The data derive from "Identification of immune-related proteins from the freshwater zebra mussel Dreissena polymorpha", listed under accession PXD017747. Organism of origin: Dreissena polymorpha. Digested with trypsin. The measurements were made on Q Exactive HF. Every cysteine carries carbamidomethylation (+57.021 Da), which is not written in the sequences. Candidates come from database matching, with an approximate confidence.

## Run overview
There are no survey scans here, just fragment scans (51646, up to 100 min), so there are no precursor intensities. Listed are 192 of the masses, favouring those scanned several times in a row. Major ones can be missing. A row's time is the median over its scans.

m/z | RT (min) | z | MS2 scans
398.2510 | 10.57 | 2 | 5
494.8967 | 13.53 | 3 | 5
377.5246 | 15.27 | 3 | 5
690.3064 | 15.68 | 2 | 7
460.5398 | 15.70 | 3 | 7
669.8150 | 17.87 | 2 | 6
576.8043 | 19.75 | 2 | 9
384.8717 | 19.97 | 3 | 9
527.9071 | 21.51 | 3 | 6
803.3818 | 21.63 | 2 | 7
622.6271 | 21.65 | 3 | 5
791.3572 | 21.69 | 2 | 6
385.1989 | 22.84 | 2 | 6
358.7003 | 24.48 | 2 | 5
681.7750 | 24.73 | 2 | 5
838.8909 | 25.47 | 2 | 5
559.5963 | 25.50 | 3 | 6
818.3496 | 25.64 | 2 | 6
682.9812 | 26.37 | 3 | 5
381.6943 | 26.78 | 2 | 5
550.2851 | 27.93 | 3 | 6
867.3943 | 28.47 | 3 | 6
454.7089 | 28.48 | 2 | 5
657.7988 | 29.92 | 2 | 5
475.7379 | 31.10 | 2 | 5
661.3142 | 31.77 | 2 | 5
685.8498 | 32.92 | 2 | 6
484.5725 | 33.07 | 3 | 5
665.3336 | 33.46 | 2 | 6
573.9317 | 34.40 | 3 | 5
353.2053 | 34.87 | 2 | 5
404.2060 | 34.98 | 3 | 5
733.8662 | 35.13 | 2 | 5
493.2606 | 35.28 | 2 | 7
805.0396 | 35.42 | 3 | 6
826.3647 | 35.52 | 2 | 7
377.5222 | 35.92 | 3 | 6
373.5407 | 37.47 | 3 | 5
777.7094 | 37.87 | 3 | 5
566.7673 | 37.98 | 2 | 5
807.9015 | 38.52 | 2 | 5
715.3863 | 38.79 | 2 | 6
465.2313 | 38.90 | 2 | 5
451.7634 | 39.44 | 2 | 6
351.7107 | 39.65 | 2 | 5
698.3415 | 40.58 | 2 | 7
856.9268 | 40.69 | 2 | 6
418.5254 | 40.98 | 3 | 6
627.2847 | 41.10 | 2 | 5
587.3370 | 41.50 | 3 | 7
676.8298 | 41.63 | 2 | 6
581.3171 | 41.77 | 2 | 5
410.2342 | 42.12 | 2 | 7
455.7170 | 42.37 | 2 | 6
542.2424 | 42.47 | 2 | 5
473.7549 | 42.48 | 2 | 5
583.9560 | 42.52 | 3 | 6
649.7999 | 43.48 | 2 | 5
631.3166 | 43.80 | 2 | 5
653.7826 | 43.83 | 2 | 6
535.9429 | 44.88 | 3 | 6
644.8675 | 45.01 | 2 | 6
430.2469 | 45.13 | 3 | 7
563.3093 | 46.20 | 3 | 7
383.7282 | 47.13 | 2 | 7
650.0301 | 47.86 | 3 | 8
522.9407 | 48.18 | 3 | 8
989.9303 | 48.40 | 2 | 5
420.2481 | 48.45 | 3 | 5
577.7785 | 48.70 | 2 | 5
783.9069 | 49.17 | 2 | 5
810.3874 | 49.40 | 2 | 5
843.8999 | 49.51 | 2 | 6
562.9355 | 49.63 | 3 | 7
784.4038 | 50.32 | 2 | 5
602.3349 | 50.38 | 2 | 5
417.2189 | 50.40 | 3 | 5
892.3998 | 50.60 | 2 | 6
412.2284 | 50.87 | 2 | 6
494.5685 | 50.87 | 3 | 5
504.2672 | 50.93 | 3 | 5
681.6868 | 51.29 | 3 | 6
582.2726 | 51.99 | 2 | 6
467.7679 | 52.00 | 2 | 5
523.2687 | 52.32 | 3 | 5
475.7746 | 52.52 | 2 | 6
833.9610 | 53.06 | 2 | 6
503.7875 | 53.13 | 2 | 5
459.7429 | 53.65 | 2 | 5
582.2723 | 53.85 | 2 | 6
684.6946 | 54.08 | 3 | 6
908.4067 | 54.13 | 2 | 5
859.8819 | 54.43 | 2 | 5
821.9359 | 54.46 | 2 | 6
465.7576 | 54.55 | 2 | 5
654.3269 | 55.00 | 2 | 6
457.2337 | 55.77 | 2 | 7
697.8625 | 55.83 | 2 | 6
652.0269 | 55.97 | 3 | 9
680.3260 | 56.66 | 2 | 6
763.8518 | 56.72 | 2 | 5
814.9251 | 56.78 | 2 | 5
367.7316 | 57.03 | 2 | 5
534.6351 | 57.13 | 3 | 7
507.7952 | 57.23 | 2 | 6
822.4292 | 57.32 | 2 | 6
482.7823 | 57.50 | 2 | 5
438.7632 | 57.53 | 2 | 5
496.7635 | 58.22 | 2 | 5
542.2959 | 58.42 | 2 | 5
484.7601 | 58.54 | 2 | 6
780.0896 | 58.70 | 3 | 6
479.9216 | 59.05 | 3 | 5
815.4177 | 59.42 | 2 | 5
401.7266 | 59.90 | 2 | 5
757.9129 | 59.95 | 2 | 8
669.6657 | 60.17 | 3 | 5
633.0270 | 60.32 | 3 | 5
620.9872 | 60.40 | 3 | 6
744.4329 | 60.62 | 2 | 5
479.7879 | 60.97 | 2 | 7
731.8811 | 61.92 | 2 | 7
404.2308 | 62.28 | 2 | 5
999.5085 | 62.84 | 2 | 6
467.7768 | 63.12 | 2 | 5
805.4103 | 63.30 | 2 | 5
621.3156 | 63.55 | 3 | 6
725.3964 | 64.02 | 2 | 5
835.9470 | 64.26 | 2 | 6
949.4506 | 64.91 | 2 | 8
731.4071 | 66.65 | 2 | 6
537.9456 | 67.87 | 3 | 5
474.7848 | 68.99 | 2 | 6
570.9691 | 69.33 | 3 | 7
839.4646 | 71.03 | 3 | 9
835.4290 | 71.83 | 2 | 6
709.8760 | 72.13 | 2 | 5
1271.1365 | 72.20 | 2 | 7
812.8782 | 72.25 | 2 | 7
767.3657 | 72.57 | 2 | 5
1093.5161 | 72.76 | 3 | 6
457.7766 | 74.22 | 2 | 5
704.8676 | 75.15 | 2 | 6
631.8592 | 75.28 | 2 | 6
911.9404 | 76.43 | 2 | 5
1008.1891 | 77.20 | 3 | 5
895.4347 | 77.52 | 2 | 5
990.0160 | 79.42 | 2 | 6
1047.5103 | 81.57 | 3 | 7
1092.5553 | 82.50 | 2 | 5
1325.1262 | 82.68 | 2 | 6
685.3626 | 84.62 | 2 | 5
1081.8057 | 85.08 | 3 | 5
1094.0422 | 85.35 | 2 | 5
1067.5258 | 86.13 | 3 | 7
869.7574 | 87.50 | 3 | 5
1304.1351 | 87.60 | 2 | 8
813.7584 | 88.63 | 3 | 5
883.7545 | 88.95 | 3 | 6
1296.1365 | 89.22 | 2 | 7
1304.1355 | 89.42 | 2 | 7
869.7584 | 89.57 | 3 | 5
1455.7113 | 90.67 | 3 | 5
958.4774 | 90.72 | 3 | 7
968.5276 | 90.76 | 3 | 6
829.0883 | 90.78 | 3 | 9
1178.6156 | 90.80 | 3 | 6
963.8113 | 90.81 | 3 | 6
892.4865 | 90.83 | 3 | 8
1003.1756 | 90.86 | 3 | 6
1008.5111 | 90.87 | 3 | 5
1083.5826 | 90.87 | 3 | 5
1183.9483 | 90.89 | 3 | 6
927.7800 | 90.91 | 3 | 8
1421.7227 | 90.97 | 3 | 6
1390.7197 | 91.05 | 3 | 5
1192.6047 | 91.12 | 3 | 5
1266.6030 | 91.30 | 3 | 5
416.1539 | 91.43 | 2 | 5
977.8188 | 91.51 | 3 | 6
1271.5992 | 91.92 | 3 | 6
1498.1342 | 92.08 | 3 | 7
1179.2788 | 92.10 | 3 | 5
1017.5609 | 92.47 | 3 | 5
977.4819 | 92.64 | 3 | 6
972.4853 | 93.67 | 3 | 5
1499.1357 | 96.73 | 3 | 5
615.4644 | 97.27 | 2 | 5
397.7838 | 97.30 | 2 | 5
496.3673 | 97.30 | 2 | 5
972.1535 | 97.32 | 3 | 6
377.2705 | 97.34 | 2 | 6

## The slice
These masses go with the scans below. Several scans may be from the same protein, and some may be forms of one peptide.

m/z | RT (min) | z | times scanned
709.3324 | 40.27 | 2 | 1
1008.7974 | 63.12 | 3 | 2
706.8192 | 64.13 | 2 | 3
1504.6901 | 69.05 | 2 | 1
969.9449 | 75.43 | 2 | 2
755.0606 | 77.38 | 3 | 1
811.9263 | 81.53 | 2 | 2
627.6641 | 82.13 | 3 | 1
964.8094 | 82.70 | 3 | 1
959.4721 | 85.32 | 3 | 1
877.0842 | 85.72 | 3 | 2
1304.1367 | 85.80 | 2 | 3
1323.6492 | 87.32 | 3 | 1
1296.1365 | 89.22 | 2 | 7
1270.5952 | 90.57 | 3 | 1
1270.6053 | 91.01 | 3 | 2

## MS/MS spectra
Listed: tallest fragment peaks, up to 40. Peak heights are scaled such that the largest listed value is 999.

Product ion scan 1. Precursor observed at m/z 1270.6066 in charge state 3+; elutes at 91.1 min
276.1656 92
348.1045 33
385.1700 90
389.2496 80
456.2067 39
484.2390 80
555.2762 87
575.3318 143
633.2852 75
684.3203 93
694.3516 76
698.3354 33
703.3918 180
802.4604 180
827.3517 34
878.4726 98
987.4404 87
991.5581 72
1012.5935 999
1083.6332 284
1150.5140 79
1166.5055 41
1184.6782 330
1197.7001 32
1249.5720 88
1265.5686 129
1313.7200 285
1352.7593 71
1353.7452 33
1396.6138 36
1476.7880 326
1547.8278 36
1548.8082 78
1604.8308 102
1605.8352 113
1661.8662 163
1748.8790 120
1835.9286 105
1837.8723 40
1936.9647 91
Top hit: APSAEIEM[Oxidation]TAYVMMSMLTSSGGAYETAPIVQWLTR as its M+1 isotope
Reliability: about even, 50%
Alternatives: APSAEIEMTAYVM[Oxidation]MSMLTSSGGAYETAPIVQWLTR as its M+1 isotope (less likely, 20%); APSAEIEMTAYVMM[Oxidation]SMLTSSGGAYETAPIVQWLTR as its M+1 isotope (less likely, 15%); APSAEIEMTAYVMMSM[Oxidation]LTSSGGAYETAPIVQWLTR as its M+1 isotope (less likely, 15%)
What each peak is for the first candidate: 276.17 = y2 | 385.17 = int. PSAE | 389.25 = y3 | 456.21 = b5 | 575.33 = y4 | 698.34 = b7 | 703.39 = y5 | 802.46 = y6 | 827.35 = b8-H2O | 1012.59 = y8 | 1083.63 = y9 | 1184.68 = y10 | 1313.72 = y11 | 1476.79 = y12 | 1547.83 = y13 | 1604.83 = y14 | 1605.84 = y14 iso1 | 1661.87 = y15 | 1748.88 = y16 | 1835.93 = y17 | 1936.96 = y18

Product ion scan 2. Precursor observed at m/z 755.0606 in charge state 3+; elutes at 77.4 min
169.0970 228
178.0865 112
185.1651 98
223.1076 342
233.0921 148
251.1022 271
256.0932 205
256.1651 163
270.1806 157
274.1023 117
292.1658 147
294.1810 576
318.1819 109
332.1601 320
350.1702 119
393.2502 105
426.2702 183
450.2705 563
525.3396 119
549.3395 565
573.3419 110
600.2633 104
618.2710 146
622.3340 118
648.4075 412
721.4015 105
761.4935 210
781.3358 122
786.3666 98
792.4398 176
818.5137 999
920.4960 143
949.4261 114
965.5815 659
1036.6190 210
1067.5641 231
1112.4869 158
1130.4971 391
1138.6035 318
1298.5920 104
Top hit: YSVYKTEDSGPAFGLVVGVFK
Reliability: almost certain, 99%
Alternatives: -
What each peak is: 169.10 = int. PA | 223.11 = a2 | 233.09 = b2-H2O | 251.10 = b2 | 256.17 = int. VVG | 270.18 = int. GLV | 292.17 = int. YK | 294.18 = y2 | 318.18 = int. FGL | 332.16 = b3-H2O | 350.17 = b3 | 393.25 = y3 | 450.27 = y4 | 549.34 = y5 | 648.41 = y6 | 761.49 = y7 | 818.51 = y8 | 965.58 = y9 | 1036.62 = y10 | 1112.49 = b10-H2O | 1130.50 = b10 | 1298.59 = b12

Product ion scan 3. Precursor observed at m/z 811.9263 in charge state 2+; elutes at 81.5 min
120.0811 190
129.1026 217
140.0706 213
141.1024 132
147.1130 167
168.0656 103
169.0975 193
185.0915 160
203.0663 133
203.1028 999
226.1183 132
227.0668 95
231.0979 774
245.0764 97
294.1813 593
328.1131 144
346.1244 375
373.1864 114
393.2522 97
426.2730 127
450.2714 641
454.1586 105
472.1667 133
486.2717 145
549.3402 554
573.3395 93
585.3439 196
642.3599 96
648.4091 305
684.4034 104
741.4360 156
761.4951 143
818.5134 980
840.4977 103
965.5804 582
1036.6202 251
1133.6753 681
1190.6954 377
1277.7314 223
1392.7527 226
Against scan 2, the neutral mass is about 640.32 Da lighter. Recurring here: that scan's y3, y4, y5, y6, y7, y8, y9 and y10.
Top hit: TEDSGPAFGLVVGVFK
Reliability: almost certain, 99%
Alternatives: -
What each peak is: 120.08 = imm. F | 129.10 = y1-H2O | 141.10 = int. PA-CO | 147.11 = y1 | 169.10 = int. PA | 203.07 = int. DS | 203.10 = a2 | 226.12 = int. GPA | 227.07 = int. ED-H2O | 231.10 = b2 | 245.08 = int. ED | 294.18 = y2 | 328.11 = b3-H2O | 346.12 = b3 | 373.19 = int. GPAF | 393.25 = y3 | 450.27 = y4 | 472.17 = b5-H2O | 486.27 = int. PAFGL | 549.34 = y5 | 585.34 = int. PAFGLV | 648.41 = y6 | 761.50 = y7 | 818.51 = y8 | 965.58 = y9 | 1036.62 = y10 | 1133.68 = y11 | 1190.70 = y12 | 1277.73 = y13 | 1392.75 = y14

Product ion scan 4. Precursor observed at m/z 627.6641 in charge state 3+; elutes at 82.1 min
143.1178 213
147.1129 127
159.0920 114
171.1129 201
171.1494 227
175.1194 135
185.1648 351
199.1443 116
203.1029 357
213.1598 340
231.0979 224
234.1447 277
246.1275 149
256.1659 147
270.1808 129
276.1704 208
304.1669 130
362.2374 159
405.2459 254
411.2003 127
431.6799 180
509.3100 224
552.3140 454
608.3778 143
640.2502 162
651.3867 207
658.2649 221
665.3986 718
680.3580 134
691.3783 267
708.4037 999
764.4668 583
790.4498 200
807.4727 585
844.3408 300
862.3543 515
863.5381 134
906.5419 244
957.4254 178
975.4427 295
Relative to scan 3, the neutral mass is about 258.13 Da heavier. Shared peaks include that scan's b2 and y1. Moved by the same mass: scan 3's y2 to 552.31 (y4 here), y3 to 651.39 (y5 here), y4 to 708.40 (y6 here), y5 to 807.47 (y7 here), y6 to 906.54 (y8 here).
Top hit: TEDSGPAFGLVVGVFK[Carbamyl]SK
Reliability: highly likely, 90%
Alternatives: -
What each peak is: 143.12 = int. GL-CO | 147.11 = y1 | 171.11 = int. GL | 171.15 = int. VV-CO | 185.16 = int. LV-CO | 199.14 = int. VV | 203.10 = a2 | 213.16 = int. LV | 231.10 = b2 | 234.14 = y2 | 256.17 = int. VVG | 270.18 = int. GLV | 304.17 = int. GVF | 405.25 = y3 | 552.31 = y4 | 651.39 = y5 | 658.26 = b7 | 691.38 = y6-NH3 | 708.40 = y6 | 790.45 = y7-NH3 | 807.47 = y7 | 844.34 = b9-H2O | 862.35 = b9 | 906.54 = y8 | 957.43 = b10-H2O | 975.44 = b10

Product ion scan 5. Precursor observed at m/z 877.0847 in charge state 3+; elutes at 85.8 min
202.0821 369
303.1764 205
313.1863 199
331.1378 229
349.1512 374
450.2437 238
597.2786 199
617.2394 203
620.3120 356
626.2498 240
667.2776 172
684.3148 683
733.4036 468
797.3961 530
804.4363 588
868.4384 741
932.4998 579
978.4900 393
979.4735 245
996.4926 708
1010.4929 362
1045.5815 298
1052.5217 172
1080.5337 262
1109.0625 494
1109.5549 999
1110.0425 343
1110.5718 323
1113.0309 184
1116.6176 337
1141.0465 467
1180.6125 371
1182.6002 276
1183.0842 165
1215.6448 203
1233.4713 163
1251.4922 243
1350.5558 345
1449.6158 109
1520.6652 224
Top hit: NSFGGFSSTQDTVVALQALSM[Oxidation]FGAR with a sodium ion in place of a proton (+21.982 Da) (unlocalised)
Reliability: highly likely, 90%
Alternatives: -
What each peak is: 202.08 = b2 | 303.18 = y3 | 313.19 = int. ALQ | 331.14 = b3-H2O | 349.15 = b3 | 450.24 = y4 | 597.28 = y5 | 620.31 = y6-CH4SO | 667.28 = y6-NH3 | 684.31 = y6 | 733.40 = y7-CH4SO | 797.40 = y7 | 804.44 = y8-CH4SO | 868.44 = y8 | 932.50 = y9-CH4SO | 978.49 = y9-H2O | 979.47 = y9-NH3 | 996.49 = y9 | 1010.49 = y19 2+ | 1045.58 = y10-CH4SO | 1116.62 = y11-CH4SO | 1141.05 = y22 2+ | 1180.61 = y11 | 1233.47 = b12-H2O | 1251.49 = b12 | 1350.56 = b13 | 1449.62 = b14 | 1520.67 = b15

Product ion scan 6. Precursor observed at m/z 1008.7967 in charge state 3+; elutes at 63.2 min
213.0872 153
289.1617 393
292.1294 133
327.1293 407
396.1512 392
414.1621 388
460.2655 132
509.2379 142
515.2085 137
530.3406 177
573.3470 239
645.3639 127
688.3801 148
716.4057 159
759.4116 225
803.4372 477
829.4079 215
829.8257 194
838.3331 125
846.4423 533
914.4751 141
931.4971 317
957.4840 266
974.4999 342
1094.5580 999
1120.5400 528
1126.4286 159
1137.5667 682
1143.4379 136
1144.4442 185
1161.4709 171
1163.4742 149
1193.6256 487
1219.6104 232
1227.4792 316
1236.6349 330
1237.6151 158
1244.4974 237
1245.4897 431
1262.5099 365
Top hit: QDGGGEHM[Oxidation]FSVTPDNSLVYQSADLK[Carbamyl]GGR
Reliability: about even, 40%
Alternatives: -
What each peak is: 213.09 = int. PD | 289.16 = y3 | 292.13 = int. YQ | 327.13 = int. PDN | 414.16 = int. PDNS | 460.27 = y4 | 573.35 = y5 | 688.38 = y6 | 759.41 = y7 | 829.83 = b16-NH3 2+ | 838.33 = b16 2+ | 846.44 = y8 | 957.48 = y9-NH3 | 974.50 = y9 | 1120.54 = y10-NH3 | 1137.57 = y10 | 1144.44 = b11-NH3 | 1161.47 = b11 | 1219.61 = y11-NH3 | 1236.63 = y11 | 1244.50 = b12-H2O | 1245.49 = b12-NH3 | 1262.51 = b12

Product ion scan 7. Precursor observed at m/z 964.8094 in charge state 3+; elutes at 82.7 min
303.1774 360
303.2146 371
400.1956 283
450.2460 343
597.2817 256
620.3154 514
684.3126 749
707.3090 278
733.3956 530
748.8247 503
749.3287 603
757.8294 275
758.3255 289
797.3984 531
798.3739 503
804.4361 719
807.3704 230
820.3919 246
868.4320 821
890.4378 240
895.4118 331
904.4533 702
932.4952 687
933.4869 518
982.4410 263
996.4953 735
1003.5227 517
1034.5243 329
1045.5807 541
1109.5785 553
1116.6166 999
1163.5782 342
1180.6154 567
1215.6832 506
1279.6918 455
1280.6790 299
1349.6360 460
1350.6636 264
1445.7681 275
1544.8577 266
Against scan 5, the neutral mass is about 263.17 Da heavier. Recurring here: that scan's y3, y4, y5, y6, y7, y8, y9 and y11.
Top hit: QRN[Deamidated]SFGGFSSTQDTVVALQALSM[Oxidation]FGAR
Reliability: about even, 50%
Alternatives: Q[Deamidated]RNSFGGFSSTQDTVVALQALSM[Oxidation]FGAR (less likely, 25%); QR[Deamidated]NSFGGFSSTQDTVVALQALSM[Oxidation]FGAR (less likely, 10%)
What each peak is for the first candidate: 303.18 = y3 | 400.20 = b3 | 450.25 = y4 | 597.28 = y5 | 620.32 = y6-CH4SO | 684.31 = y6 | 707.31 = b13 2+ | 733.40 = y7-CH4SO | 748.82 = b14-H2O 2+ | 749.33 = b14-H2O 2+ iso1 | 757.83 = b14 2+ | 758.33 = b14 2+ iso1 | 797.40 = y7 | 804.44 = y8-CH4SO | 807.37 = b15 2+ | 868.43 = y8 | 895.41 = b8 | 932.50 = y9-CH4SO | 982.44 = b9 | 996.50 = y9 | 1045.58 = y10-CH4SO | 1109.58 = y10 | 1116.62 = y11-CH4SO | 1163.58 = y11-NH3 | 1180.62 = y11 | 1215.68 = y12-CH4SO | 1279.69 = y12

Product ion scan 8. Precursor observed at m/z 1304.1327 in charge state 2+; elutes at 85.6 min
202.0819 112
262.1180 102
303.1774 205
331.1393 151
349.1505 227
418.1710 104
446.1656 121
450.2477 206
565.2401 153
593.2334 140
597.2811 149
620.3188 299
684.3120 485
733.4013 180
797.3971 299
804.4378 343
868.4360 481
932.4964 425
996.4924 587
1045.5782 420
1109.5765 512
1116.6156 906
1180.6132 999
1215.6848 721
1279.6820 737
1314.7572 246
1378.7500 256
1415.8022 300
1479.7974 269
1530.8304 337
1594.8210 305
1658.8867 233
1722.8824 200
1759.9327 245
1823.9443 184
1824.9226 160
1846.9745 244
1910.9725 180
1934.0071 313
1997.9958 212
Against scan 5, the neutral mass is about 21.98 Da lighter. Recurring here: that scan's y3, y4, y5, y6, y7, y8, y9 and y11.
Top hit: NSFGGFSSTQDTVVALQALSM[Oxidation]FGAR
Reliability: almost certain, 99%
Alternatives: -
What each peak is: 202.08 = b2 | 262.12 = int. FGG | 303.18 = y3 | 331.14 = b3-H2O | 349.15 = b3 | 446.17 = b5-NH3 | 450.25 = y4 | 593.23 = b6-NH3 | 597.28 = y5 | 620.32 = y6-CH4SO | 684.31 = y6 | 733.40 = y7-CH4SO | 797.40 = y7 | 804.44 = y8-CH4SO | 868.44 = y8 | 932.50 = y9-CH4SO | 996.49 = y9 | 1045.58 = y10-CH4SO | 1109.58 = y10 | 1116.62 = y11-CH4SO | 1180.61 = y11 | 1215.68 = y12-CH4SO | 1279.68 = y12 | 1314.76 = y13-CH4SO | 1378.75 = y13 | 1415.80 = y14-CH4SO | 1479.80 = y14 | 1530.83 = y15-CH4SO | 1594.82 = y15 | 1658.89 = y16-CH4SO | 1722.88 = y16 | 1759.93 = y17-CH4SO | 1823.94 = y17 | 1846.97 = y18-CH4SO | 1910.97 = y18 | 1934.01 = y19-CH4SO | 1998.00 = y19

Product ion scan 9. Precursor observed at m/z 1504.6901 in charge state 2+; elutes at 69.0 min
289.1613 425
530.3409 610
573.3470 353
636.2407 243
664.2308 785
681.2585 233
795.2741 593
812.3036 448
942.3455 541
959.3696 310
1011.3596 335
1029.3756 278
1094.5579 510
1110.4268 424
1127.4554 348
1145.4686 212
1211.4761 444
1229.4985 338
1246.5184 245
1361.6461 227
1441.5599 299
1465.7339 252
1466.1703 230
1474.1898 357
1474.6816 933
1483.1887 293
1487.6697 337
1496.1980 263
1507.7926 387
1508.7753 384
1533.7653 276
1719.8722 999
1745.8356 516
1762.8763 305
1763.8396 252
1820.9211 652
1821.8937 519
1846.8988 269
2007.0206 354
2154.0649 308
Top hit: unassigned

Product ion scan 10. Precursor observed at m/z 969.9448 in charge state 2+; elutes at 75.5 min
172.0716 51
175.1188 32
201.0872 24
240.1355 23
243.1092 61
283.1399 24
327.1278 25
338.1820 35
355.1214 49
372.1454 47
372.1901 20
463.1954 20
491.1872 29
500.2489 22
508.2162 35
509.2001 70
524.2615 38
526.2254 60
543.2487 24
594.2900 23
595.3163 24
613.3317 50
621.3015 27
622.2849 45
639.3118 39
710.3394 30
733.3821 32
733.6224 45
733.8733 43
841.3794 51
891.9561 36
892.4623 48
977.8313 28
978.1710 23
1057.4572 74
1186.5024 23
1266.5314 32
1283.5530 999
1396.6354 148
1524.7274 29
Top hit: GNAEK[Carbamyl]IPESEMWWYR
Reliability: highly likely, 90%
Alternatives: -
What each peak is: 172.07 = b2 | 175.12 = y1 | 201.09 = int. AE | 243.11 = b3 | 338.18 = y2 | 355.12 = b4-NH3 | 372.19 = int. AEK[Carbamyl] | 524.26 = y3 | 526.23 = b5-NH3 | 543.25 = b5 | 639.31 = b6-NH3 | 710.34 = y4 | 841.38 = y5 | 1057.46 = y7 | 1186.50 = y8 | 1266.53 = y9-NH3 | 1283.55 = y9 | 1396.64 = y10

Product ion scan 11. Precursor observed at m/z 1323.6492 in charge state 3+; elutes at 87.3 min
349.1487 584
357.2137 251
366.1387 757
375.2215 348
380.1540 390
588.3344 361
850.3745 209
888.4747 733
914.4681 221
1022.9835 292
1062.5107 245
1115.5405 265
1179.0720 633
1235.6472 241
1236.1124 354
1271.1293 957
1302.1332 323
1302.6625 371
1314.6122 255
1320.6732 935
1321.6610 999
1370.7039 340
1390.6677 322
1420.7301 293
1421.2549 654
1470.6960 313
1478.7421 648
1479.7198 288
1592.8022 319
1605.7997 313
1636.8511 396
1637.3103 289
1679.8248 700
Top hit: NSFGGFSSTQDTVVALQALSMFGARTFSGDSNVNVEVK as its M+1 isotope
Reliability: highly likely, 90%
Alternatives: -
What each peak is: 349.15 = b3 | 357.21 = y3-H2O | 375.22 = y3 | 588.33 = y5 | 888.47 = y8 | 1022.98 = y19 2+ | 1179.07 = y22 2+ | 1271.13 = y24 2+ | 1320.67 = y25 2+ | 1420.73 = y27 2+ | 1592.80 = y30 2+ | 1605.80 = y15-NH3 | 1679.82 = y16

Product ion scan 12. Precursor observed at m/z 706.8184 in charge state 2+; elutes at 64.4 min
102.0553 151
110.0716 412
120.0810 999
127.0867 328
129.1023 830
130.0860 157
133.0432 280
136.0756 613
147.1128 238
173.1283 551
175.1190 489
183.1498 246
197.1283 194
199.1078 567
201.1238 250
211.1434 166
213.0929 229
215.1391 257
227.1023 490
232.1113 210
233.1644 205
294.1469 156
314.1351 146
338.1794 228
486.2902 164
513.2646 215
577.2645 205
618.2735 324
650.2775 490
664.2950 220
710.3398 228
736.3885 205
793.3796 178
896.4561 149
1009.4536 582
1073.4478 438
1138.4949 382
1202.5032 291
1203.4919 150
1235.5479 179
Compared with scan 10, this peptide measures about 526.25 Da lighter. Recurring here: scan 10's y1, y2 and y4.
Top hit: IPESEM[Oxidation]WWYR
Reliability: almost certain, 99%
Alternatives: -
What each peak is: 102.06 = imm. E | 136.08 = imm. Y | 175.12 = y1 | 183.15 = a2 | 211.14 = b2 | 314.14 = int. PES | 338.18 = y2 | 618.27 = y9-CH4SO 2+ | 650.28 = y9 2+ | 710.34 = y4 | 793.38 = y5-CH4SO | 1009.45 = y7-CH4SO | 1073.45 = y7 | 1138.49 = y8-CH4SO | 1202.50 = y8 | 1235.55 = y9-CH4SO

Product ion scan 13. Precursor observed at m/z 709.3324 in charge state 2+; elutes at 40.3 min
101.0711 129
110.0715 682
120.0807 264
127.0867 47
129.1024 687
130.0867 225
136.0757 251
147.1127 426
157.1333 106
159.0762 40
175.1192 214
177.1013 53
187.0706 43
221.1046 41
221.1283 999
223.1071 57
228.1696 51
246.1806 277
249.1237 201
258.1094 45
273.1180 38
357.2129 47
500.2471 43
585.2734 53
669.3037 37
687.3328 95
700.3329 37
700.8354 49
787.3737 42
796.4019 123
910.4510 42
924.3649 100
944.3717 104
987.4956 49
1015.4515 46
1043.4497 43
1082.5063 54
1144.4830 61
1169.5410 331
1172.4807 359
Top hit: TFSGDSNVNVEVK, carrying a sodium ion in place of a proton (+21.982 Da) at an undetermined site
Reliability: highly likely, 90%
Alternatives: -
What each peak is: 120.08 = imm. F | 129.10 = y1-H2O | 130.09 = y1-NH3 | 147.11 = y1 | 221.13 = a2 | 228.17 = y2-H2O | 246.18 = y2 | 249.12 = b2 | 357.21 = y3-H2O | 585.27 = y11 2+ | 700.33 = prec-H2O 2+ | 700.84 = prec-H2O 2+ iso1 | 944.37 = b9 | 1082.51 = y10 | 1144.48 = a11 | 1169.54 = y11 | 1172.48 = b11

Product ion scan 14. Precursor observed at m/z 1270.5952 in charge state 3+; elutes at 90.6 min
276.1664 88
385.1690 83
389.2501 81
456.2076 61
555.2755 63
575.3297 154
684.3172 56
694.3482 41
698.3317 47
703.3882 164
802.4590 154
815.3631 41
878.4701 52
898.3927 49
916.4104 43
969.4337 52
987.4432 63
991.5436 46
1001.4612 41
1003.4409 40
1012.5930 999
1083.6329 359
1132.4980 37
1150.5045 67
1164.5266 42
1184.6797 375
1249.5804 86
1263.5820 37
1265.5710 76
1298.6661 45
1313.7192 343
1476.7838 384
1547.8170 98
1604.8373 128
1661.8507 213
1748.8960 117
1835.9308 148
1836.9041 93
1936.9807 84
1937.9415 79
Top hit: APSAEIEMTAYVMM[Oxidation]SMLTSSGGAYETAPIVQWLTR as its M+1 isotope
Reliability: less likely, 30%
Alternatives: APSAEIEMTAYVM[Oxidation]MSMLTSSGGAYETAPIVQWLTR as its M+1 isotope (less likely, 30%); APSAEIEMTAYVMMSM[Oxidation]LTSSGGAYETAPIVQWLTR as its M+1 isotope (less likely, 30%)
What each peak is for the first candidate: 276.17 = y2 | 385.17 = int. PSAE | 389.25 = y3 | 456.21 = b5 | 575.33 = y4 | 698.33 = b7 | 703.39 = y5 | 802.46 = y6 | 1001.46 = b10 | 1012.59 = y8 | 1083.63 = y9 | 1164.53 = b11 | 1184.68 = y10 | 1263.58 = b12 | 1313.72 = y11 | 1476.78 = y12 | 1547.82 = y13 | 1604.84 = y14 | 1661.85 = y15 | 1748.90 = y16 | 1835.93 = y17 | 1936.98 = y18

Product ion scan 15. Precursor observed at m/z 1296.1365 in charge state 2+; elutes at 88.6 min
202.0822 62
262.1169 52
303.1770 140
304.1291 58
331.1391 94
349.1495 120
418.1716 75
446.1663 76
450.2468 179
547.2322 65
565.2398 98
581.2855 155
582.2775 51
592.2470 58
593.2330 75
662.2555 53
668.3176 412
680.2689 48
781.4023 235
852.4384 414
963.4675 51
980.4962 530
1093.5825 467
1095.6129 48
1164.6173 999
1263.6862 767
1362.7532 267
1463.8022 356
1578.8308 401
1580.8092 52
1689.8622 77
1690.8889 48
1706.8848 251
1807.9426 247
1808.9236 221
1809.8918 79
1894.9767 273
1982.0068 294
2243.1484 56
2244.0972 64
Against scan 8, the neutral mass is about 15.99 Da lighter. The peaks in common include scan 8's b2, b3, y3 and y4. Shifted by that mass: that scan's y5 to 581.29, y6 to 668.32, y7 to 781.40, y8 to 852.44, y9 to 980.50.
Top hit: NSFGGFSSTQDTVVALQALSMFGAR
Reliability: almost certain, 99%
Alternatives: -
What each peak is: 202.08 = b2 | 262.12 = int. FGG | 303.18 = y3 | 331.14 = b3-H2O | 349.15 = b3 | 446.17 = b5-NH3 | 450.25 = y4 | 581.29 = y5 | 592.25 = b6-H2O | 593.23 = b6-NH3 | 668.32 = y6 | 680.27 = b7-NH3 | 781.40 = y7 | 852.44 = y8 | 963.47 = y9-NH3 | 980.50 = y9 | 1093.58 = y10 | 1164.62 = y11 | 1263.69 = y12 | 1362.75 = y13 | 1463.80 = y14 | 1578.83 = y15 | 1689.86 = y16-NH3 | 1706.88 = y16 | 1807.94 = y17 | 1894.98 = y18 | 1982.01 = y19

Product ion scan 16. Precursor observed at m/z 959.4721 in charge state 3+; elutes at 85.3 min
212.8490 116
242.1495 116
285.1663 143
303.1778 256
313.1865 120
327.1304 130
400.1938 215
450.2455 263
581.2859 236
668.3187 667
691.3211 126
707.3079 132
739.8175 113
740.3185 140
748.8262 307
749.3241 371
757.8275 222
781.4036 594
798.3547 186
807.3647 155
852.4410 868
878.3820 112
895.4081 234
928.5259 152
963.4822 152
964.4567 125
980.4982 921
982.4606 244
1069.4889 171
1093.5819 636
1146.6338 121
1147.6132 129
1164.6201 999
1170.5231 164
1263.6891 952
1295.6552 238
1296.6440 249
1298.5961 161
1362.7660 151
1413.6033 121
Compared with scan 15, this peptide measures about 285.14 Da heavier. Recurring here: that scan's y6, y7, y8, y9, y10, y11, y12 and y13.
Top hit: QRN[Deamidated]SFGGFSSTQDTVVALQALSMFGAR
Reliability: more likely than not, 75%
Alternatives: Q[Deamidated]RNSFGGFSSTQDTVVALQALSMFGAR (less likely, 20%)
What each peak is for the first candidate: 242.15 = int. LQ | 285.17 = b2 | 303.18 = y3 | 313.19 = int. ALQ | 400.19 = b3 | 450.25 = y4 | 581.29 = y5 | 668.32 = y6 | 691.32 = b6 | 707.31 = b13 2+ | 748.83 = b14-H2O 2+ | 749.32 = b14-NH3 2+ | 757.83 = b14 2+ | 781.40 = y7 | 798.35 = b15-H2O 2+ | 807.36 = b15 2+ | 852.44 = y8 | 878.38 = b8-NH3 | 895.41 = b8 | 963.48 = y9-NH3 | 980.50 = y9 | 1093.58 = y10 | 1164.62 = y11 | 1170.52 = b11 | 1263.69 = y12 | 1362.77 = y13 | 1413.60 = b13

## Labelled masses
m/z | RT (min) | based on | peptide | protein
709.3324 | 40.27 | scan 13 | TFSGDSNVNVEVK and a sodium ion in place of a proton (+21.982 Da), position not fixed by the fragments | Uncharacterized protein (A0A9D4QKP6)
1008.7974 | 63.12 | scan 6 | QDGGGEHM[Oxidation]FSVTPDNSLVYQSADLK[Carbamyl]GGR (only a guess) | Uncharacterized protein (A0A9D4QKP6), if the peptide is right
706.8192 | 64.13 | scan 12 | IPESEM[Oxidation]WWYR | Uncharacterized protein (A0A9D4QKP6)
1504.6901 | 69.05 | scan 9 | not assigned | -
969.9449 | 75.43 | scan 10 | GNAEK[Carbamyl]IPESEMWWYR | Uncharacterized protein (A0A9D4QKP6)
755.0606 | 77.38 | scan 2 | YSVYKTEDSGPAFGLVVGVFK | Uncharacterized protein (A0A9D4QKP6)
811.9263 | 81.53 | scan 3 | TEDSGPAFGLVVGVFK | Uncharacterized protein (A0A9D4QKP6)
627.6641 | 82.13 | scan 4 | TEDSGPAFGLVVGVFK[Carbamyl]SK | Uncharacterized protein (A0A9D4QKP6)
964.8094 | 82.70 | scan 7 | QRN[Deamidated]SFGGFSSTQDTVVALQALSM[Oxidation]FGAR (site uncertain) | Uncharacterized protein (A0A9D4QKP6)
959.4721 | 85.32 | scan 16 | QRN[Deamidated]SFGGFSSTQDTVVALQALSMFGAR (site uncertain) | Uncharacterized protein (A0A9D4QKP6)
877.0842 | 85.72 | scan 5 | NSFGGFSSTQDTVVALQALSM[Oxidation]FGAR and a sodium ion in place of a proton (+21.982 Da), position not fixed by the fragments | Uncharacterized protein (A0A9D4QKP6)
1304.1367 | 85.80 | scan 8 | NSFGGFSSTQDTVVALQALSM[Oxidation]FGAR | Uncharacterized protein (A0A9D4QKP6)
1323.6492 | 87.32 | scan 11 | NSFGGFSSTQDTVVALQALSMFGARTFSGDSNVNVEVK as its M+1 isotope | Uncharacterized protein (A0A9D4QKP6)
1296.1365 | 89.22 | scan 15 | NSFGGFSSTQDTVVALQALSMFGAR | Uncharacterized protein (A0A9D4QKP6)
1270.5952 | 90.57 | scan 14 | APSAEIEMTAYVMM[Oxidation]SMLTSSGGAYETAPIVQWLTR as its M+1 isotope (site uncertain) | Uncharacterized protein (A0A9D4QKP6)
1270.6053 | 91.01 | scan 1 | APSAEIEM[Oxidation]TAYVMMSMLTSSGGAYETAPIVQWLTR as its M+1 isotope (site uncertain) | Uncharacterized protein (A0A9D4QKP6)

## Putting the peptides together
- Scans 1, 2, 3, 4, 5, 7, 8, 10, 11, 12, 13, 14, 15 and 16: 10 peptides of Uncharacterized protein (DPMN_108189, A0A9D4QKP6). These scans cover residues 554-643 and 691-713 of its 1010 residues. Scan 6 may belong here too.